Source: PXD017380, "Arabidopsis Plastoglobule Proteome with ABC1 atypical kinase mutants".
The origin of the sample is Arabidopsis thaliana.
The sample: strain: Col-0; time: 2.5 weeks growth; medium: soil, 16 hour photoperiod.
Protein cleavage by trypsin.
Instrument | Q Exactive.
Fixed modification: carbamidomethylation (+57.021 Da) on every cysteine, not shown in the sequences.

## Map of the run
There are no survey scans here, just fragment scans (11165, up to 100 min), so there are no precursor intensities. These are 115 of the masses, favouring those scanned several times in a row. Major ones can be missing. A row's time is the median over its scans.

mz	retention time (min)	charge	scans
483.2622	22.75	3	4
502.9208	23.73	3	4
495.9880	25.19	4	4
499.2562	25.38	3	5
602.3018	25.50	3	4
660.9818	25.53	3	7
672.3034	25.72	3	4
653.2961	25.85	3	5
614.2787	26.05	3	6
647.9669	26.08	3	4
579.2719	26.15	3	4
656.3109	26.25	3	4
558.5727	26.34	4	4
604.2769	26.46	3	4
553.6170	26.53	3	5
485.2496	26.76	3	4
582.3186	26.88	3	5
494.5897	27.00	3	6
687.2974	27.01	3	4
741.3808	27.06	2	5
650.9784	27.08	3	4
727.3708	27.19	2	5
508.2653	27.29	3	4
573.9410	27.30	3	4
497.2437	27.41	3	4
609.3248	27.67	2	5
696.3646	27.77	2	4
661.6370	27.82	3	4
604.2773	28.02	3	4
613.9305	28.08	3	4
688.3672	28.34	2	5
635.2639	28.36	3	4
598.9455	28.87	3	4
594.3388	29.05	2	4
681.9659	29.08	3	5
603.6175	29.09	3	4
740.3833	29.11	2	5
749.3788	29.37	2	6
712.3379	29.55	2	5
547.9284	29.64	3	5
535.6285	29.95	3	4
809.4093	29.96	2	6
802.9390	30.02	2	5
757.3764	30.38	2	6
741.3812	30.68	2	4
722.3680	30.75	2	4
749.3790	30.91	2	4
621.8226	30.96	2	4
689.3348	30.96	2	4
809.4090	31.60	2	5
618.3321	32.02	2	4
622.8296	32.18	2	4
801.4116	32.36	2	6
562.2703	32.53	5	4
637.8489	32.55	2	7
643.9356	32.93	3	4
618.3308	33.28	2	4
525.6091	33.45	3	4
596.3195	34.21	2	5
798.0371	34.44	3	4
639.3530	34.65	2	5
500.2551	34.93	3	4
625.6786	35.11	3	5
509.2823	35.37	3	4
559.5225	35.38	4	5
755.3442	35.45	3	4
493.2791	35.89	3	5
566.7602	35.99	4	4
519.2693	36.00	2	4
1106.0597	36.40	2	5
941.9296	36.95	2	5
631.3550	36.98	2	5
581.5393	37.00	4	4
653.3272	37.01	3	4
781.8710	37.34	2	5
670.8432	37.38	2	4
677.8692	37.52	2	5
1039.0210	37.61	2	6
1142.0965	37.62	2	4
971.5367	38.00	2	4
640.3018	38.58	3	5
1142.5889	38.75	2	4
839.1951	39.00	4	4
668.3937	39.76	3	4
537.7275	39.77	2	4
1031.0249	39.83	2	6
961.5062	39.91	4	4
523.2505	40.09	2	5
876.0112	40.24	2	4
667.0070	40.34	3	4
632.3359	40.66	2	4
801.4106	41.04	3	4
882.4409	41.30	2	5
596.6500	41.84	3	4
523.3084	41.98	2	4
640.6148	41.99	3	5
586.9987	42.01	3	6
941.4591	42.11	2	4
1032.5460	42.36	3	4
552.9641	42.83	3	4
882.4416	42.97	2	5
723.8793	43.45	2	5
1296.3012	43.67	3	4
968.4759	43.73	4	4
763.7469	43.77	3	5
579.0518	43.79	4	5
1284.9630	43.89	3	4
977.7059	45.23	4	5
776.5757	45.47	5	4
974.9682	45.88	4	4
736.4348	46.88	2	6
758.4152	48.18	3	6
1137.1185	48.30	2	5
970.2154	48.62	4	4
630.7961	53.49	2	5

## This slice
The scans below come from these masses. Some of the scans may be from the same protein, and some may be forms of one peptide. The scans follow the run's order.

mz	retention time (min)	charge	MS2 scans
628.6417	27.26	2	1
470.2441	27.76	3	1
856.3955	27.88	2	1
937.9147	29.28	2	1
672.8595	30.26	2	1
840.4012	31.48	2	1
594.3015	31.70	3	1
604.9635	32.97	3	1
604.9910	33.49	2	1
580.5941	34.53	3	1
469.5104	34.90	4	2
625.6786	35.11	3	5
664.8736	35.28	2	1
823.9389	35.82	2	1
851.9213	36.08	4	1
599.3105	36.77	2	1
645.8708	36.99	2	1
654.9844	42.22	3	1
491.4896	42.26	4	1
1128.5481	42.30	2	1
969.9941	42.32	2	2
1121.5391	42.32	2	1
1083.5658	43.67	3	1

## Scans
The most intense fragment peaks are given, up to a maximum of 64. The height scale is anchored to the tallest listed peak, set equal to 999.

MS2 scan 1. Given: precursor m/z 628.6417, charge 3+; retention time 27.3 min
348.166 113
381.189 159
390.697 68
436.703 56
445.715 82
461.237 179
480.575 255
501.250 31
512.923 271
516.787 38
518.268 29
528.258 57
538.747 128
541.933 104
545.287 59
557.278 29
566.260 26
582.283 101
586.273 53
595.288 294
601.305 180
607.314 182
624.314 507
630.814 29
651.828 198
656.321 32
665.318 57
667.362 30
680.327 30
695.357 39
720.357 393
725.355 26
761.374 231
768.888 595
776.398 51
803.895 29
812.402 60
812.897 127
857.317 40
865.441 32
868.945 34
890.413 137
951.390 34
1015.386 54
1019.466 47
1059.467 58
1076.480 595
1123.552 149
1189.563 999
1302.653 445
Proposed peptides:
* M[Oxidation]LSPHILGEEHYNTAR [confident]
Protein: ATP synthase subunit beta-1, mitochondrial (At5g08670, P83483) (or a close relative)
Annotated peaks: b3 at 348.17, y6²⁺ at 381.19, y7-H2O²⁺ at 436.70, y7²⁺ at 445.72, y13³⁺ at 512.92, y9²⁺ at 538.75, b5 at 582.28, y10-H2O²⁺ at 586.27, y10²⁺ at 595.29, p-CH4SO³⁺ at 607.31, y5 at 624.31, b11²⁺ at 630.81, y11²⁺ at 651.83, a6 at 667.36, b6 at 695.36, y12²⁺ at 720.36, y6 at 761.37, y13²⁺ at 768.89, y14-NH3²⁺ at 803.90, y14²⁺ at 812.40, y15²⁺ at 868.95, y7 at 890.41, y8 at 1019.47, y9-NH3 at 1059.47, y9 at 1076.48, b10 at 1123.55, y10 at 1189.56, y11 at 1302.65

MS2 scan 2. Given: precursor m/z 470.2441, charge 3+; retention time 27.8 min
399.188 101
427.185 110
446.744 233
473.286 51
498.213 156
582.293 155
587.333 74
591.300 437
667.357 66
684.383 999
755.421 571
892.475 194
Proposed peptides:
* GGIGTMHAPNLANR [probable]
Protein: Protein TIC 55, chloroplastic (TIC55, Q9SK50)
Annotated peaks: y8²⁺ at 446.74, y4 at 473.29, y11-H2O²⁺ at 582.29, y5 at 587.33, y11²⁺ at 591.30, y6-NH3 at 667.36, y6 at 684.38, y7 at 755.42, y8 at 892.48

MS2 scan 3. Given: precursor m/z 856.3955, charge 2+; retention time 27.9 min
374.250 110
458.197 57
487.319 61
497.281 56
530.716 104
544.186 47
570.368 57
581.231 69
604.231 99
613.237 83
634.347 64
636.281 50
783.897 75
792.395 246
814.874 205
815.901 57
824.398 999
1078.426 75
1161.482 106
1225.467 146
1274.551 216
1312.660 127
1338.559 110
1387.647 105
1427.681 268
Proposed peptides:
* HM[Oxidation]DGSGVNTYM[Oxidation]LINK [probable]
Protein: Catalase-2 (CAT2, P25819)
Annotated peaks: y4 at 487.32, b10-H2O²⁺ at 530.72, b5 at 544.19, b11-H2O²⁺ at 604.23, b11²⁺ at 613.24, y5 at 634.35, p-CH4SO²⁺ at 824.40, b10 at 1078.43, b11 at 1225.47, b12-CH4SO at 1274.55, y12 at 1312.66, b12 at 1338.56, y13 at 1427.68

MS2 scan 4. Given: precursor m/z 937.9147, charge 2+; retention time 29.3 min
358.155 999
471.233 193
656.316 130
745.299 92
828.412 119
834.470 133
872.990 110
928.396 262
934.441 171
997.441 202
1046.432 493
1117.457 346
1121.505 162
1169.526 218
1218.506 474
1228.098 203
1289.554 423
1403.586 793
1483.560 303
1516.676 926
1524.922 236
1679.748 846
Proposed peptides: unknown

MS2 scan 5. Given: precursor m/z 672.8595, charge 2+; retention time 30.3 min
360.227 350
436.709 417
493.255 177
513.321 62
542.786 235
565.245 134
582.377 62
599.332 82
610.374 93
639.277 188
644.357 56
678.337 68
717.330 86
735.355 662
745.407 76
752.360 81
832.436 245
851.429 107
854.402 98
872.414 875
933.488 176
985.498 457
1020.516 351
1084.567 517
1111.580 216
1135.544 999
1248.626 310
Proposed peptides:
* FIVIHGIESDSK [probable]
Protein: Photosynthetic NDH subunit of subcomplex B 1, chloroplastic (PNSB1, Q9S9N6)
Annotated peaks: b3 at 360.23, y8²⁺ at 436.71, y9²⁺ at 493.26, y10²⁺ at 542.79, y5 at 565.25, a5 at 582.38, y11²⁺ at 599.33, b5 at 610.37, y6 at 678.34, y7 at 735.36, y8-H2O at 854.40, y8 at 872.41, y9 at 985.50, y10 at 1084.57, b10 at 1111.58

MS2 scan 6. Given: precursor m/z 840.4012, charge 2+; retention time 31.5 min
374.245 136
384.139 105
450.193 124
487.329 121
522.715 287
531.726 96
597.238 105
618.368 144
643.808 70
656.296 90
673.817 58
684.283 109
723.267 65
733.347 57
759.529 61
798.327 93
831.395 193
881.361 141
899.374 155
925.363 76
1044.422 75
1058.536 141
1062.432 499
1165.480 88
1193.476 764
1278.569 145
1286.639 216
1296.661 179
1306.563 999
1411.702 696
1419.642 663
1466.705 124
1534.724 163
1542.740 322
Against scan 3, the neutral mass is about 31.99 Da lighter. The peaks in common include scan 3's y4. Moved by the same mass, divided by the ion's charge: that scan's b11 to 1193.48, b11²⁺ to 597.24, b12 to 1306.56.
Proposed peptides:
* HMDGSGVNTYMLINK [confident]
Protein: Catalase-2 (CAT2, P25819)
Annotated peaks: y3 at 374.25, b3 at 384.14, b9²⁺ at 450.19, y4 at 487.33, b10-H2O²⁺ at 522.72, b10²⁺ at 531.73, b11²⁺ at 597.24, y5 at 618.37, b7 at 684.28, b8 at 798.33, p-H2O²⁺ at 831.40, b9-H2O at 881.36, b9 at 899.37, b10-H2O at 1044.42, b10 at 1062.43, a11 at 1165.48, b11 at 1193.48, a12 at 1278.57, y12 at 1296.66, b12 at 1306.56, y13 at 1411.70, b13 at 1419.64, y14 at 1542.74

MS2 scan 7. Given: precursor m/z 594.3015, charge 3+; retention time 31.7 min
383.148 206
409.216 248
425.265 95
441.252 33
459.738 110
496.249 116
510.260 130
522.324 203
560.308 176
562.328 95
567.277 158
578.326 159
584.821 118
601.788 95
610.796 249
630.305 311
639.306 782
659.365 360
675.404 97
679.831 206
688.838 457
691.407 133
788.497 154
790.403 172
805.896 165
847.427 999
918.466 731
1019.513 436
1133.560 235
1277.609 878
Proposed peptides:
* AVSFVGSNTAGMHIYAR [confident]
Protein: Methylmalonate-semialdehyde dehydrogenase [acylating], mitochondrial (ALDH6B2, Q0WM29)
Annotated peaks: y3 at 409.22, y8²⁺ at 459.74, y9²⁺ at 510.26, y10²⁺ at 567.28, y11-H2O²⁺ at 601.79, y11²⁺ at 610.80, b13²⁺ at 630.31, y12²⁺ at 639.31, y5 at 659.37, y13-H2O²⁺ at 679.83, y13²⁺ at 688.84, y6 at 790.40, y15²⁺ at 805.90, y7 at 847.43, y8 at 918.47, y9 at 1019.51, y10 at 1133.56, y12 at 1277.61

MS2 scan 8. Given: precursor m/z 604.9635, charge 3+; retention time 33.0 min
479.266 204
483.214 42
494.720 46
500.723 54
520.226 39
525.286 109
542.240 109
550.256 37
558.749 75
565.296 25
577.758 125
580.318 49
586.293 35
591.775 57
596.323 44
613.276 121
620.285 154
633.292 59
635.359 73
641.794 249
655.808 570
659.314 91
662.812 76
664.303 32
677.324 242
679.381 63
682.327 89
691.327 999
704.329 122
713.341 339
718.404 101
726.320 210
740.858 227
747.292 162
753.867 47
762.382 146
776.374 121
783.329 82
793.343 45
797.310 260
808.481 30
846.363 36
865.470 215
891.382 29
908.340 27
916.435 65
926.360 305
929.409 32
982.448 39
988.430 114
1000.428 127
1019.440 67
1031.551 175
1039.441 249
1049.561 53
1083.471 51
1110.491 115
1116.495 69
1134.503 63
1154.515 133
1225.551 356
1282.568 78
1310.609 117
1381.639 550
Proposed peptides: no peptide assigned

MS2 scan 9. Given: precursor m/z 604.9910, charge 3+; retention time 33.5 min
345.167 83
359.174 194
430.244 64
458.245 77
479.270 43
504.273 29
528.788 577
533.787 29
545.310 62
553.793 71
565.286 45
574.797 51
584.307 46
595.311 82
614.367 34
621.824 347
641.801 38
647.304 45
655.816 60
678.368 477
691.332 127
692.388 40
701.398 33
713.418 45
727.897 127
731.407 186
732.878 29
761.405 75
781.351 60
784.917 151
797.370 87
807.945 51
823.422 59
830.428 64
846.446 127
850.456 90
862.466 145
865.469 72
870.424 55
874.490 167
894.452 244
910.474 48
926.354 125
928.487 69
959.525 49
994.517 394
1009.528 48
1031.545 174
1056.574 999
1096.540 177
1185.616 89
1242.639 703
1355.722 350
Proposed peptides:
* IMNVLGEPIDERGEIK [confident]
Protein: ATP synthase subunit beta-1, mitochondrial (At5g08670, P83483) (or a close relative)
Annotated peaks: b3 at 359.17, b4 at 458.25, y9²⁺ at 528.79, y10-H2O²⁺ at 584.31, y11²⁺ at 621.82, y12²⁺ at 678.37, y13²⁺ at 727.90, y6 at 731.41, y14²⁺ at 784.92, y7 at 846.45, y8 at 959.53, y9 at 1056.57, y10 at 1185.62, y11 at 1242.64, y12 at 1355.72

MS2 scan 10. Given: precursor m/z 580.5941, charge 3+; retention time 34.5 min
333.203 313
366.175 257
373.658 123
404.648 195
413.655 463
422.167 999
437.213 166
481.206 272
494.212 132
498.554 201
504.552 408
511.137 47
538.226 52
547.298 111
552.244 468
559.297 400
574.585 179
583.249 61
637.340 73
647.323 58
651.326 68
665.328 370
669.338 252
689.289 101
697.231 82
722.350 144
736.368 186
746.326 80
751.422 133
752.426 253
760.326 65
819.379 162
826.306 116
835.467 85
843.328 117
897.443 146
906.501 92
Proposed peptides:
* DLHDAIASGNYPEWK + an aluminium ion in place of three protons (+23.958 Da) (site open) [probable]
Protein: Catalase-3 (CAT3, Q42547)
Annotated peaks: b3 at 366.18, y5²⁺ at 373.66, y6-NH3²⁺ at 422.17, int(LHDA) at 437.21, b4 at 481.21, y9²⁺ at 538.23, b5 at 552.24, p-H2O³⁺ at 574.59, y4 at 583.25, b6-H2O at 647.32, b6 at 665.33, b7 at 736.37, y6-NH3 at 843.33

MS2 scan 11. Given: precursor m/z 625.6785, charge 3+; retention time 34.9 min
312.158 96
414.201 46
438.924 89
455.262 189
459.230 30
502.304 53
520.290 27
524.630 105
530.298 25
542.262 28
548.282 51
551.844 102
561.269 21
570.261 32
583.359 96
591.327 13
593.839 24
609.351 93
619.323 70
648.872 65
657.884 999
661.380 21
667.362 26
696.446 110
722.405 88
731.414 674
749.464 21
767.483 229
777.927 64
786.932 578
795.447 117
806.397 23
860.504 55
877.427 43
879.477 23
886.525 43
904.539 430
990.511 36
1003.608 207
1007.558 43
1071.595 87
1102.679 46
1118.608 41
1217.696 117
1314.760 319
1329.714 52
Proposed peptides:
* DGIQFPDVVHALKPNPK [confident]
Protein: Catalase-3 (CAT3, Q42547)
Annotated peaks: int(PDV) at 312.16, b4 at 414.20, y4 at 455.26, y9²⁺ at 502.30, int(PDVVH) at 548.28, y10²⁺ at 551.84, b5 at 561.27, y5 at 583.36, y11²⁺ at 609.35, int(PDVVHA) at 619.32, y12-H2O²⁺ at 648.87, y12²⁺ at 657.88, y6 at 696.45, y13-H2O²⁺ at 722.41, y13²⁺ at 731.41, y7 at 767.48, y14-NH3²⁺ at 786.93, y14²⁺ at 795.45, y8 at 904.54, y9 at 1003.61, y10 at 1102.68, y11 at 1217.70, y12 at 1314.76

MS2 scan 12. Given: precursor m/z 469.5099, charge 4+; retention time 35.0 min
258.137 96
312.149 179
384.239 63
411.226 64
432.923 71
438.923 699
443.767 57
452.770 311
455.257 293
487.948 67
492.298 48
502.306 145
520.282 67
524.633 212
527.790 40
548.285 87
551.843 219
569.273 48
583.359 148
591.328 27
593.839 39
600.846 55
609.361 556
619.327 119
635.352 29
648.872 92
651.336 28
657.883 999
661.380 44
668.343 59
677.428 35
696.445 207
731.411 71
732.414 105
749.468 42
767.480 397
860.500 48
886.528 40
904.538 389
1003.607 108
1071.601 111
The same neutral mass as scan 11, in a different charge state and at about the same time. Shared peaks include that scan's y7, y8, y9, y9²⁺, y10²⁺, y11²⁺, y12²⁺ and y13²⁺.
Proposed peptides:
* DGIQFPDVVHALKPNPK [confident]
Protein: Catalase-3 (CAT3, Q42547)
Annotated peaks: y7²⁺ at 384.24, int(PDVV) at 411.23, y12³⁺ at 438.92, y8²⁺ at 452.77, y4 at 455.26, y13³⁺ at 487.95, y9²⁺ at 502.31, int(PDVVH) at 548.29, y10²⁺ at 551.84, y5 at 583.36, y11-NH3²⁺ at 600.85, y11²⁺ at 609.36, y12-H2O²⁺ at 648.87, y12²⁺ at 657.88, y6 at 696.45, y13²⁺ at 731.41, y7 at 767.48, y8 at 904.54, y9 at 1003.61

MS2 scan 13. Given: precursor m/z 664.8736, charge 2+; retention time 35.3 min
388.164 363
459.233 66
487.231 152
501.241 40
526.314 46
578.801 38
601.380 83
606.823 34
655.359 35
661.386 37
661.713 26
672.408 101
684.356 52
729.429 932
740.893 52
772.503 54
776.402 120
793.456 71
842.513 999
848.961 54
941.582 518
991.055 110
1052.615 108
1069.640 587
Proposed peptides:
* VCQVIGAIVDVR [probable]
Protein: ATP synthase subunit beta-1, mitochondrial (At5g08670, P83483) (or a close relative)
Annotated peaks: b3 at 388.16, b4 at 487.23, y10-H2O²⁺ at 526.31, y11-NH3²⁺ at 606.82, y6 at 672.41, y7 at 729.43, y8 at 842.51, y9 at 941.58, y10-NH3 at 1052.62, y10 at 1069.64

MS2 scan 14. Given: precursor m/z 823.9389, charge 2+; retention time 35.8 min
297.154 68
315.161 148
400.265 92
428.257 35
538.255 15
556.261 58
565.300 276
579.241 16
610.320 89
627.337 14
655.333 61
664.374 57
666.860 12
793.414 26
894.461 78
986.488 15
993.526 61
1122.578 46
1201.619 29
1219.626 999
Proposed peptides:
* LSNIPEVTEVPSFSK [confident]
Protein: Adenylosuccinate lyase (At4g18440, Q8RY94)
Annotated peaks: b3-H2O at 297.15, b3 at 315.16, b4 at 428.26, int(PEVTE) at 556.26, y5 at 565.30, y11²⁺ at 610.32, int(PEVTEV) at 655.33, y6 at 664.37, y12²⁺ at 666.86, y7 at 793.41, y8 at 894.46, y9 at 993.53, y10 at 1122.58, y11-H2O at 1201.62, y11 at 1219.63

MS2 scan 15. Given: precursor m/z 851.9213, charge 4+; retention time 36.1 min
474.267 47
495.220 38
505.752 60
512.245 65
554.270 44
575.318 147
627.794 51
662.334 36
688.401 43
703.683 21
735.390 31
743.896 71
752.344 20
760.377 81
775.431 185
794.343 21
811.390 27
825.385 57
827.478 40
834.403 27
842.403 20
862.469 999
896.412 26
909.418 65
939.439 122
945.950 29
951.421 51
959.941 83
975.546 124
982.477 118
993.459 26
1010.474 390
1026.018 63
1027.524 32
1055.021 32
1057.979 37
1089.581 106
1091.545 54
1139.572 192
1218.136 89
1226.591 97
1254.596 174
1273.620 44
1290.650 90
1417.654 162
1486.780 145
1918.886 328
Proposed peptides:
* YRPSSAYNAPFYTTNGGAPVSNNISSLTIGER [confident]
Protein: Catalase-3 (CAT3, Q42547)
Annotated peaks: y4 at 474.27, int(PVSNN) at 512.25, b10²⁺ at 554.27, y5 at 575.32, b11²⁺ at 627.79, b6 at 662.33, y6 at 688.40, y14-NH3²⁺ at 735.39, y14²⁺ at 743.90, y7 at 775.43, b7 at 825.39, y8 at 862.47, b8 at 939.44, b18-NH3²⁺ at 951.42, b18²⁺ at 959.94, y9 at 975.55, a9 at 982.48, b9-NH3 at 993.46, b9 at 1010.47, y10 at 1089.58, a11 at 1226.59, b11 at 1254.60, y12-NH3 at 1273.62, y12 at 1290.65, b12 at 1417.65, y14 at 1486.78, b18 at 1918.89

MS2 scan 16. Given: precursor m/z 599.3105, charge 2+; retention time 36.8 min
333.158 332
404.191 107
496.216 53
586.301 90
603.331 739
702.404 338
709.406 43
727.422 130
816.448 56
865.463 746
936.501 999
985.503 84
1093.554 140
Proposed peptides:
* NFAYVPMLSR [probable]
Protein: Adenylosuccinate lyase (At4g18440, Q8RY94)
Annotated peaks: b3 at 333.16, b4 at 496.22, y5-NH3 at 586.30, y5 at 603.33, y6 at 702.40, y7 at 865.46, y8 at 936.50

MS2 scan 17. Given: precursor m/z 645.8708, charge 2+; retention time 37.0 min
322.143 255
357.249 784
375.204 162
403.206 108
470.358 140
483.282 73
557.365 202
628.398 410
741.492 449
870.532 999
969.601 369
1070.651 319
Proposed peptides:
* GYTVELASLPLK [confident]
Protein: Photosynthetic NDH subunit of subcomplex B 1, chloroplastic (PNSB1, Q9S9N6)
Annotated peaks: b3 at 322.14, y3 at 357.25, b4-H2O at 403.21, y5 at 557.37, y6 at 628.40, y7 at 741.49, y8 at 870.53, y9 at 969.60, y10 at 1070.65

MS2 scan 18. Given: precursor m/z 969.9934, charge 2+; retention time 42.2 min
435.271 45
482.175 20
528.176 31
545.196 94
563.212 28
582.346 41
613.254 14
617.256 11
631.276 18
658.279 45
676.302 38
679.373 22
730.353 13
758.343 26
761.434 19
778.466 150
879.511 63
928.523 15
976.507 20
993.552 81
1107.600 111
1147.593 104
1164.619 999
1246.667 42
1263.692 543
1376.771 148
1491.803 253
Proposed peptides:
* EGNFDLVGNNTPVFFIR [confident]
Protein: Catalase-3 (CAT3, Q42547)
Annotated peaks: y3 at 435.27, b5-H2O at 545.20, b5 at 563.21, y4 at 582.35, b6-H2O at 658.28, b6 at 676.30, b7-NH3 at 758.34, y6-NH3 at 761.43, y6 at 778.47, y7 at 879.51, y8 at 993.55, y9 at 1107.60, y10-NH3 at 1147.59, y10 at 1164.62, y11-NH3 at 1246.67, y11 at 1263.69, y12 at 1376.77, y13 at 1491.80

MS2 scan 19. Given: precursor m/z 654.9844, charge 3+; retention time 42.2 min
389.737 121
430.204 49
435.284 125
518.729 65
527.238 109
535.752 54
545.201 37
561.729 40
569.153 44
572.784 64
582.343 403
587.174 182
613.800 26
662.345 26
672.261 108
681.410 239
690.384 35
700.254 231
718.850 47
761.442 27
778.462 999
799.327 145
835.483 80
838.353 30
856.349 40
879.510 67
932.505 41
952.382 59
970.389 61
Against scan 18, this peptide measures about 23.96 Da heavier. Shared peaks include that scan's y4, y6 and y7. Moved by the same mass: scan 18's b5 to 587.17, b6 to 700.25.
Proposed peptides:
* EGNFDLVGNNTPVFFIR and an aluminium ion in place of three protons (+23.958 Da), position not fixed by the fragments [probable]
Protein: Catalase-3 (CAT3, Q42547)
Annotated peaks: y6²⁺ at 389.74, b5-H2O at 569.15, y4 at 582.34, b5 at 587.17, a6 at 672.26, y5 at 681.41, b6 at 700.25, y6-NH3 at 761.44, y6 at 778.46, b7 at 799.33, b8 at 856.35, y7 at 879.51, b9-H2O at 952.38, b9 at 970.39

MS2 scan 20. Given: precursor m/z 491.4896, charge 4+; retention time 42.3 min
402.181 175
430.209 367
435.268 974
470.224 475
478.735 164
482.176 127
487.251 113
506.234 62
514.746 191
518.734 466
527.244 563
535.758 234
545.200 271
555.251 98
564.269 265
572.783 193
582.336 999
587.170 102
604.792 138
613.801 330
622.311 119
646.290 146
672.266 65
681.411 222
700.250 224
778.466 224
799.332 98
Proposed peptides:
* EGNFDLVGNNTPVFFIR, carrying an aluminium ion in place of three protons (+23.958 Da) at an undetermined site [possible]
Protein: Catalase-3 (CAT3, Q42547), if the peptide is right
Annotated peaks: y3 at 435.27, y4 at 582.34, b5 at 587.17, y5 at 681.41, b6 at 700.25, y6 at 778.47, b7 at 799.33

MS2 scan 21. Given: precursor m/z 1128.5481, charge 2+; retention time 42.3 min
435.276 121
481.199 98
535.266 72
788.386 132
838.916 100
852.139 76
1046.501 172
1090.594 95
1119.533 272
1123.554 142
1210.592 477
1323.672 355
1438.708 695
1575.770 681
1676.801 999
Proposed peptides: unknown

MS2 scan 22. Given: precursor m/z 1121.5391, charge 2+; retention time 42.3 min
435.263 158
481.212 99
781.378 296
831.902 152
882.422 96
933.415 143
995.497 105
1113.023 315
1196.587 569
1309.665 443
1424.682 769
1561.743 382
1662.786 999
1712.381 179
Proposed peptides:
* GFFEVTHDISNLTCADFLR [confident]
Protein: Catalase-3 (CAT3, Q42547) (or a close relative)
Annotated peaks: y3 at 435.26, b4 at 481.21, y6 at 781.38, y14²⁺ at 831.90, y7 at 882.42, b8 at 933.42, y8 at 995.50, p-NH3²⁺ at 1113.02, y10 at 1196.59, y11 at 1309.67, y12 at 1424.68, y13 at 1561.74, y14 at 1662.79

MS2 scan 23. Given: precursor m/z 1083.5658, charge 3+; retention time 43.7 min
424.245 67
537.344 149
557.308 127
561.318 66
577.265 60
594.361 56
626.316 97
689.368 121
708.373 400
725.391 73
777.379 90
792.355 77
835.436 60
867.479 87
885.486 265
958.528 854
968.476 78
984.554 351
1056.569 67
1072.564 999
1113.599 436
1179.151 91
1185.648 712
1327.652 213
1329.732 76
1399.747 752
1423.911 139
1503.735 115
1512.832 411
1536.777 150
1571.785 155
Proposed peptides:
* VPNLIGGSFVESQSSSFIDVINPATQEVVSK [probable]
Protein: Methylmalonate-semialdehyde dehydrogenase [acylating], mitochondrial (ALDH6B2, Q0WM29)
Annotated peaks: b5 at 537.34, b6 at 594.36, int(PATQEV) at 626.32, b9-H2O at 867.48, b9 at 885.49, y9 at 958.53, b10 at 984.55, y10 at 1072.56, b11 at 1113.60, y11 at 1185.65, y13 at 1399.75, y14 at 1512.83, b16-H2O at 1571.79

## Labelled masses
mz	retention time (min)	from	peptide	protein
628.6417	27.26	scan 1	M[Oxidation]LSPHILGEEHYNTAR	At5g08670 (or a close relative)
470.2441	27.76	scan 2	GGIGTMHAPNLANR	TIC55
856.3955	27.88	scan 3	HM[Oxidation]DGSGVNTYM[Oxidation]LINK	CAT2
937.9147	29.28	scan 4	no label	-
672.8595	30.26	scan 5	FIVIHGIESDSK	PNSB1
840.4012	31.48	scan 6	HMDGSGVNTYMLINK	CAT2
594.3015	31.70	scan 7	AVSFVGSNTAGMHIYAR	ALDH6B2
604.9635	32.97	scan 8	no label	-
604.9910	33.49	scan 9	IMNVLGEPIDERGEIK	At5g08670 (or a close relative)
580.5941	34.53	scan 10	DLHDAIASGNYPEWK plus an aluminium ion in place of three protons (+23.958 Da), site not determined	CAT3
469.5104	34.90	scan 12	DGIQFPDVVHALKPNPK	CAT3
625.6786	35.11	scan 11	DGIQFPDVVHALKPNPK	CAT3
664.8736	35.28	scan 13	VCQVIGAIVDVR	At5g08670 (or a close relative)
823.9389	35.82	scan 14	LSNIPEVTEVPSFSK	Adenylosuccinate lyase (Q8RY94)
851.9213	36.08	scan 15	YRPSSAYNAPFYTTNGGAPVSNNISSLTIGER	CAT3
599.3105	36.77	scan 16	NFAYVPMLSR	Adenylosuccinate lyase (Q8RY94)
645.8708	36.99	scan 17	GYTVELASLPLK	PNSB1
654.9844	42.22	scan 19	EGNFDLVGNNTPVFFIR with an aluminium ion in place of three protons (+23.958 Da); the site is not settled	CAT3
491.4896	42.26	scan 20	EGNFDLVGNNTPVFFIR and an aluminium ion in place of three protons (+23.958 Da), position not fixed by the fragments (only a guess)	CAT3, if the peptide is right
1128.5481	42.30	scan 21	no label	-
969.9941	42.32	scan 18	EGNFDLVGNNTPVFFIR	CAT3
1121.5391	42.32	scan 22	GFFEVTHDISNLTCADFLR	CAT3 (or a close relative)
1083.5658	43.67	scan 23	VPNLIGGSFVESQSSSFIDVINPATQEVVSK	ALDH6B2

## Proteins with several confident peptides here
- Scans 1, 9 and 13: 3 peptides of ATP synthase subunit beta-1, mitochondrial (At5g08670, P83483). These scans cover residues 86-97, 169-184 and 434-449 of its 556 residues. Each could also come from a close relative.
- Scans 5 and 17: 2 peptides of Photosynthetic NDH subunit of subcomplex B 1, chloroplastic (PNSB1, Q9S9N6). These scans cover residues 99-110 and 305-316 of its 461 residues.
- Scans 7 and 23: 2 peptides of Methylmalonate-semialdehyde dehydrogenase [acylating], mitochondrial (ALDH6B2, Q0WM29). These scans cover residues 114-144 and 330-346 of its 607 residues.
- Scans 10, 11, 12, 15, 18, 19 and 22: 5 peptides of Catalase-3 (CAT3, Q42547). These scans cover residues 6-37, 73-91, 130-163 and 254-268 of its 492 residues. 1 of the peptides could also come from a close relative. Scan 20 may belong here too.
- Scans 14 and 16: 2 peptides of Adenylosuccinate lyase (At4g18440, Q8RY94). These scans cover residues 120-134 and 233-242 of its 536 residues.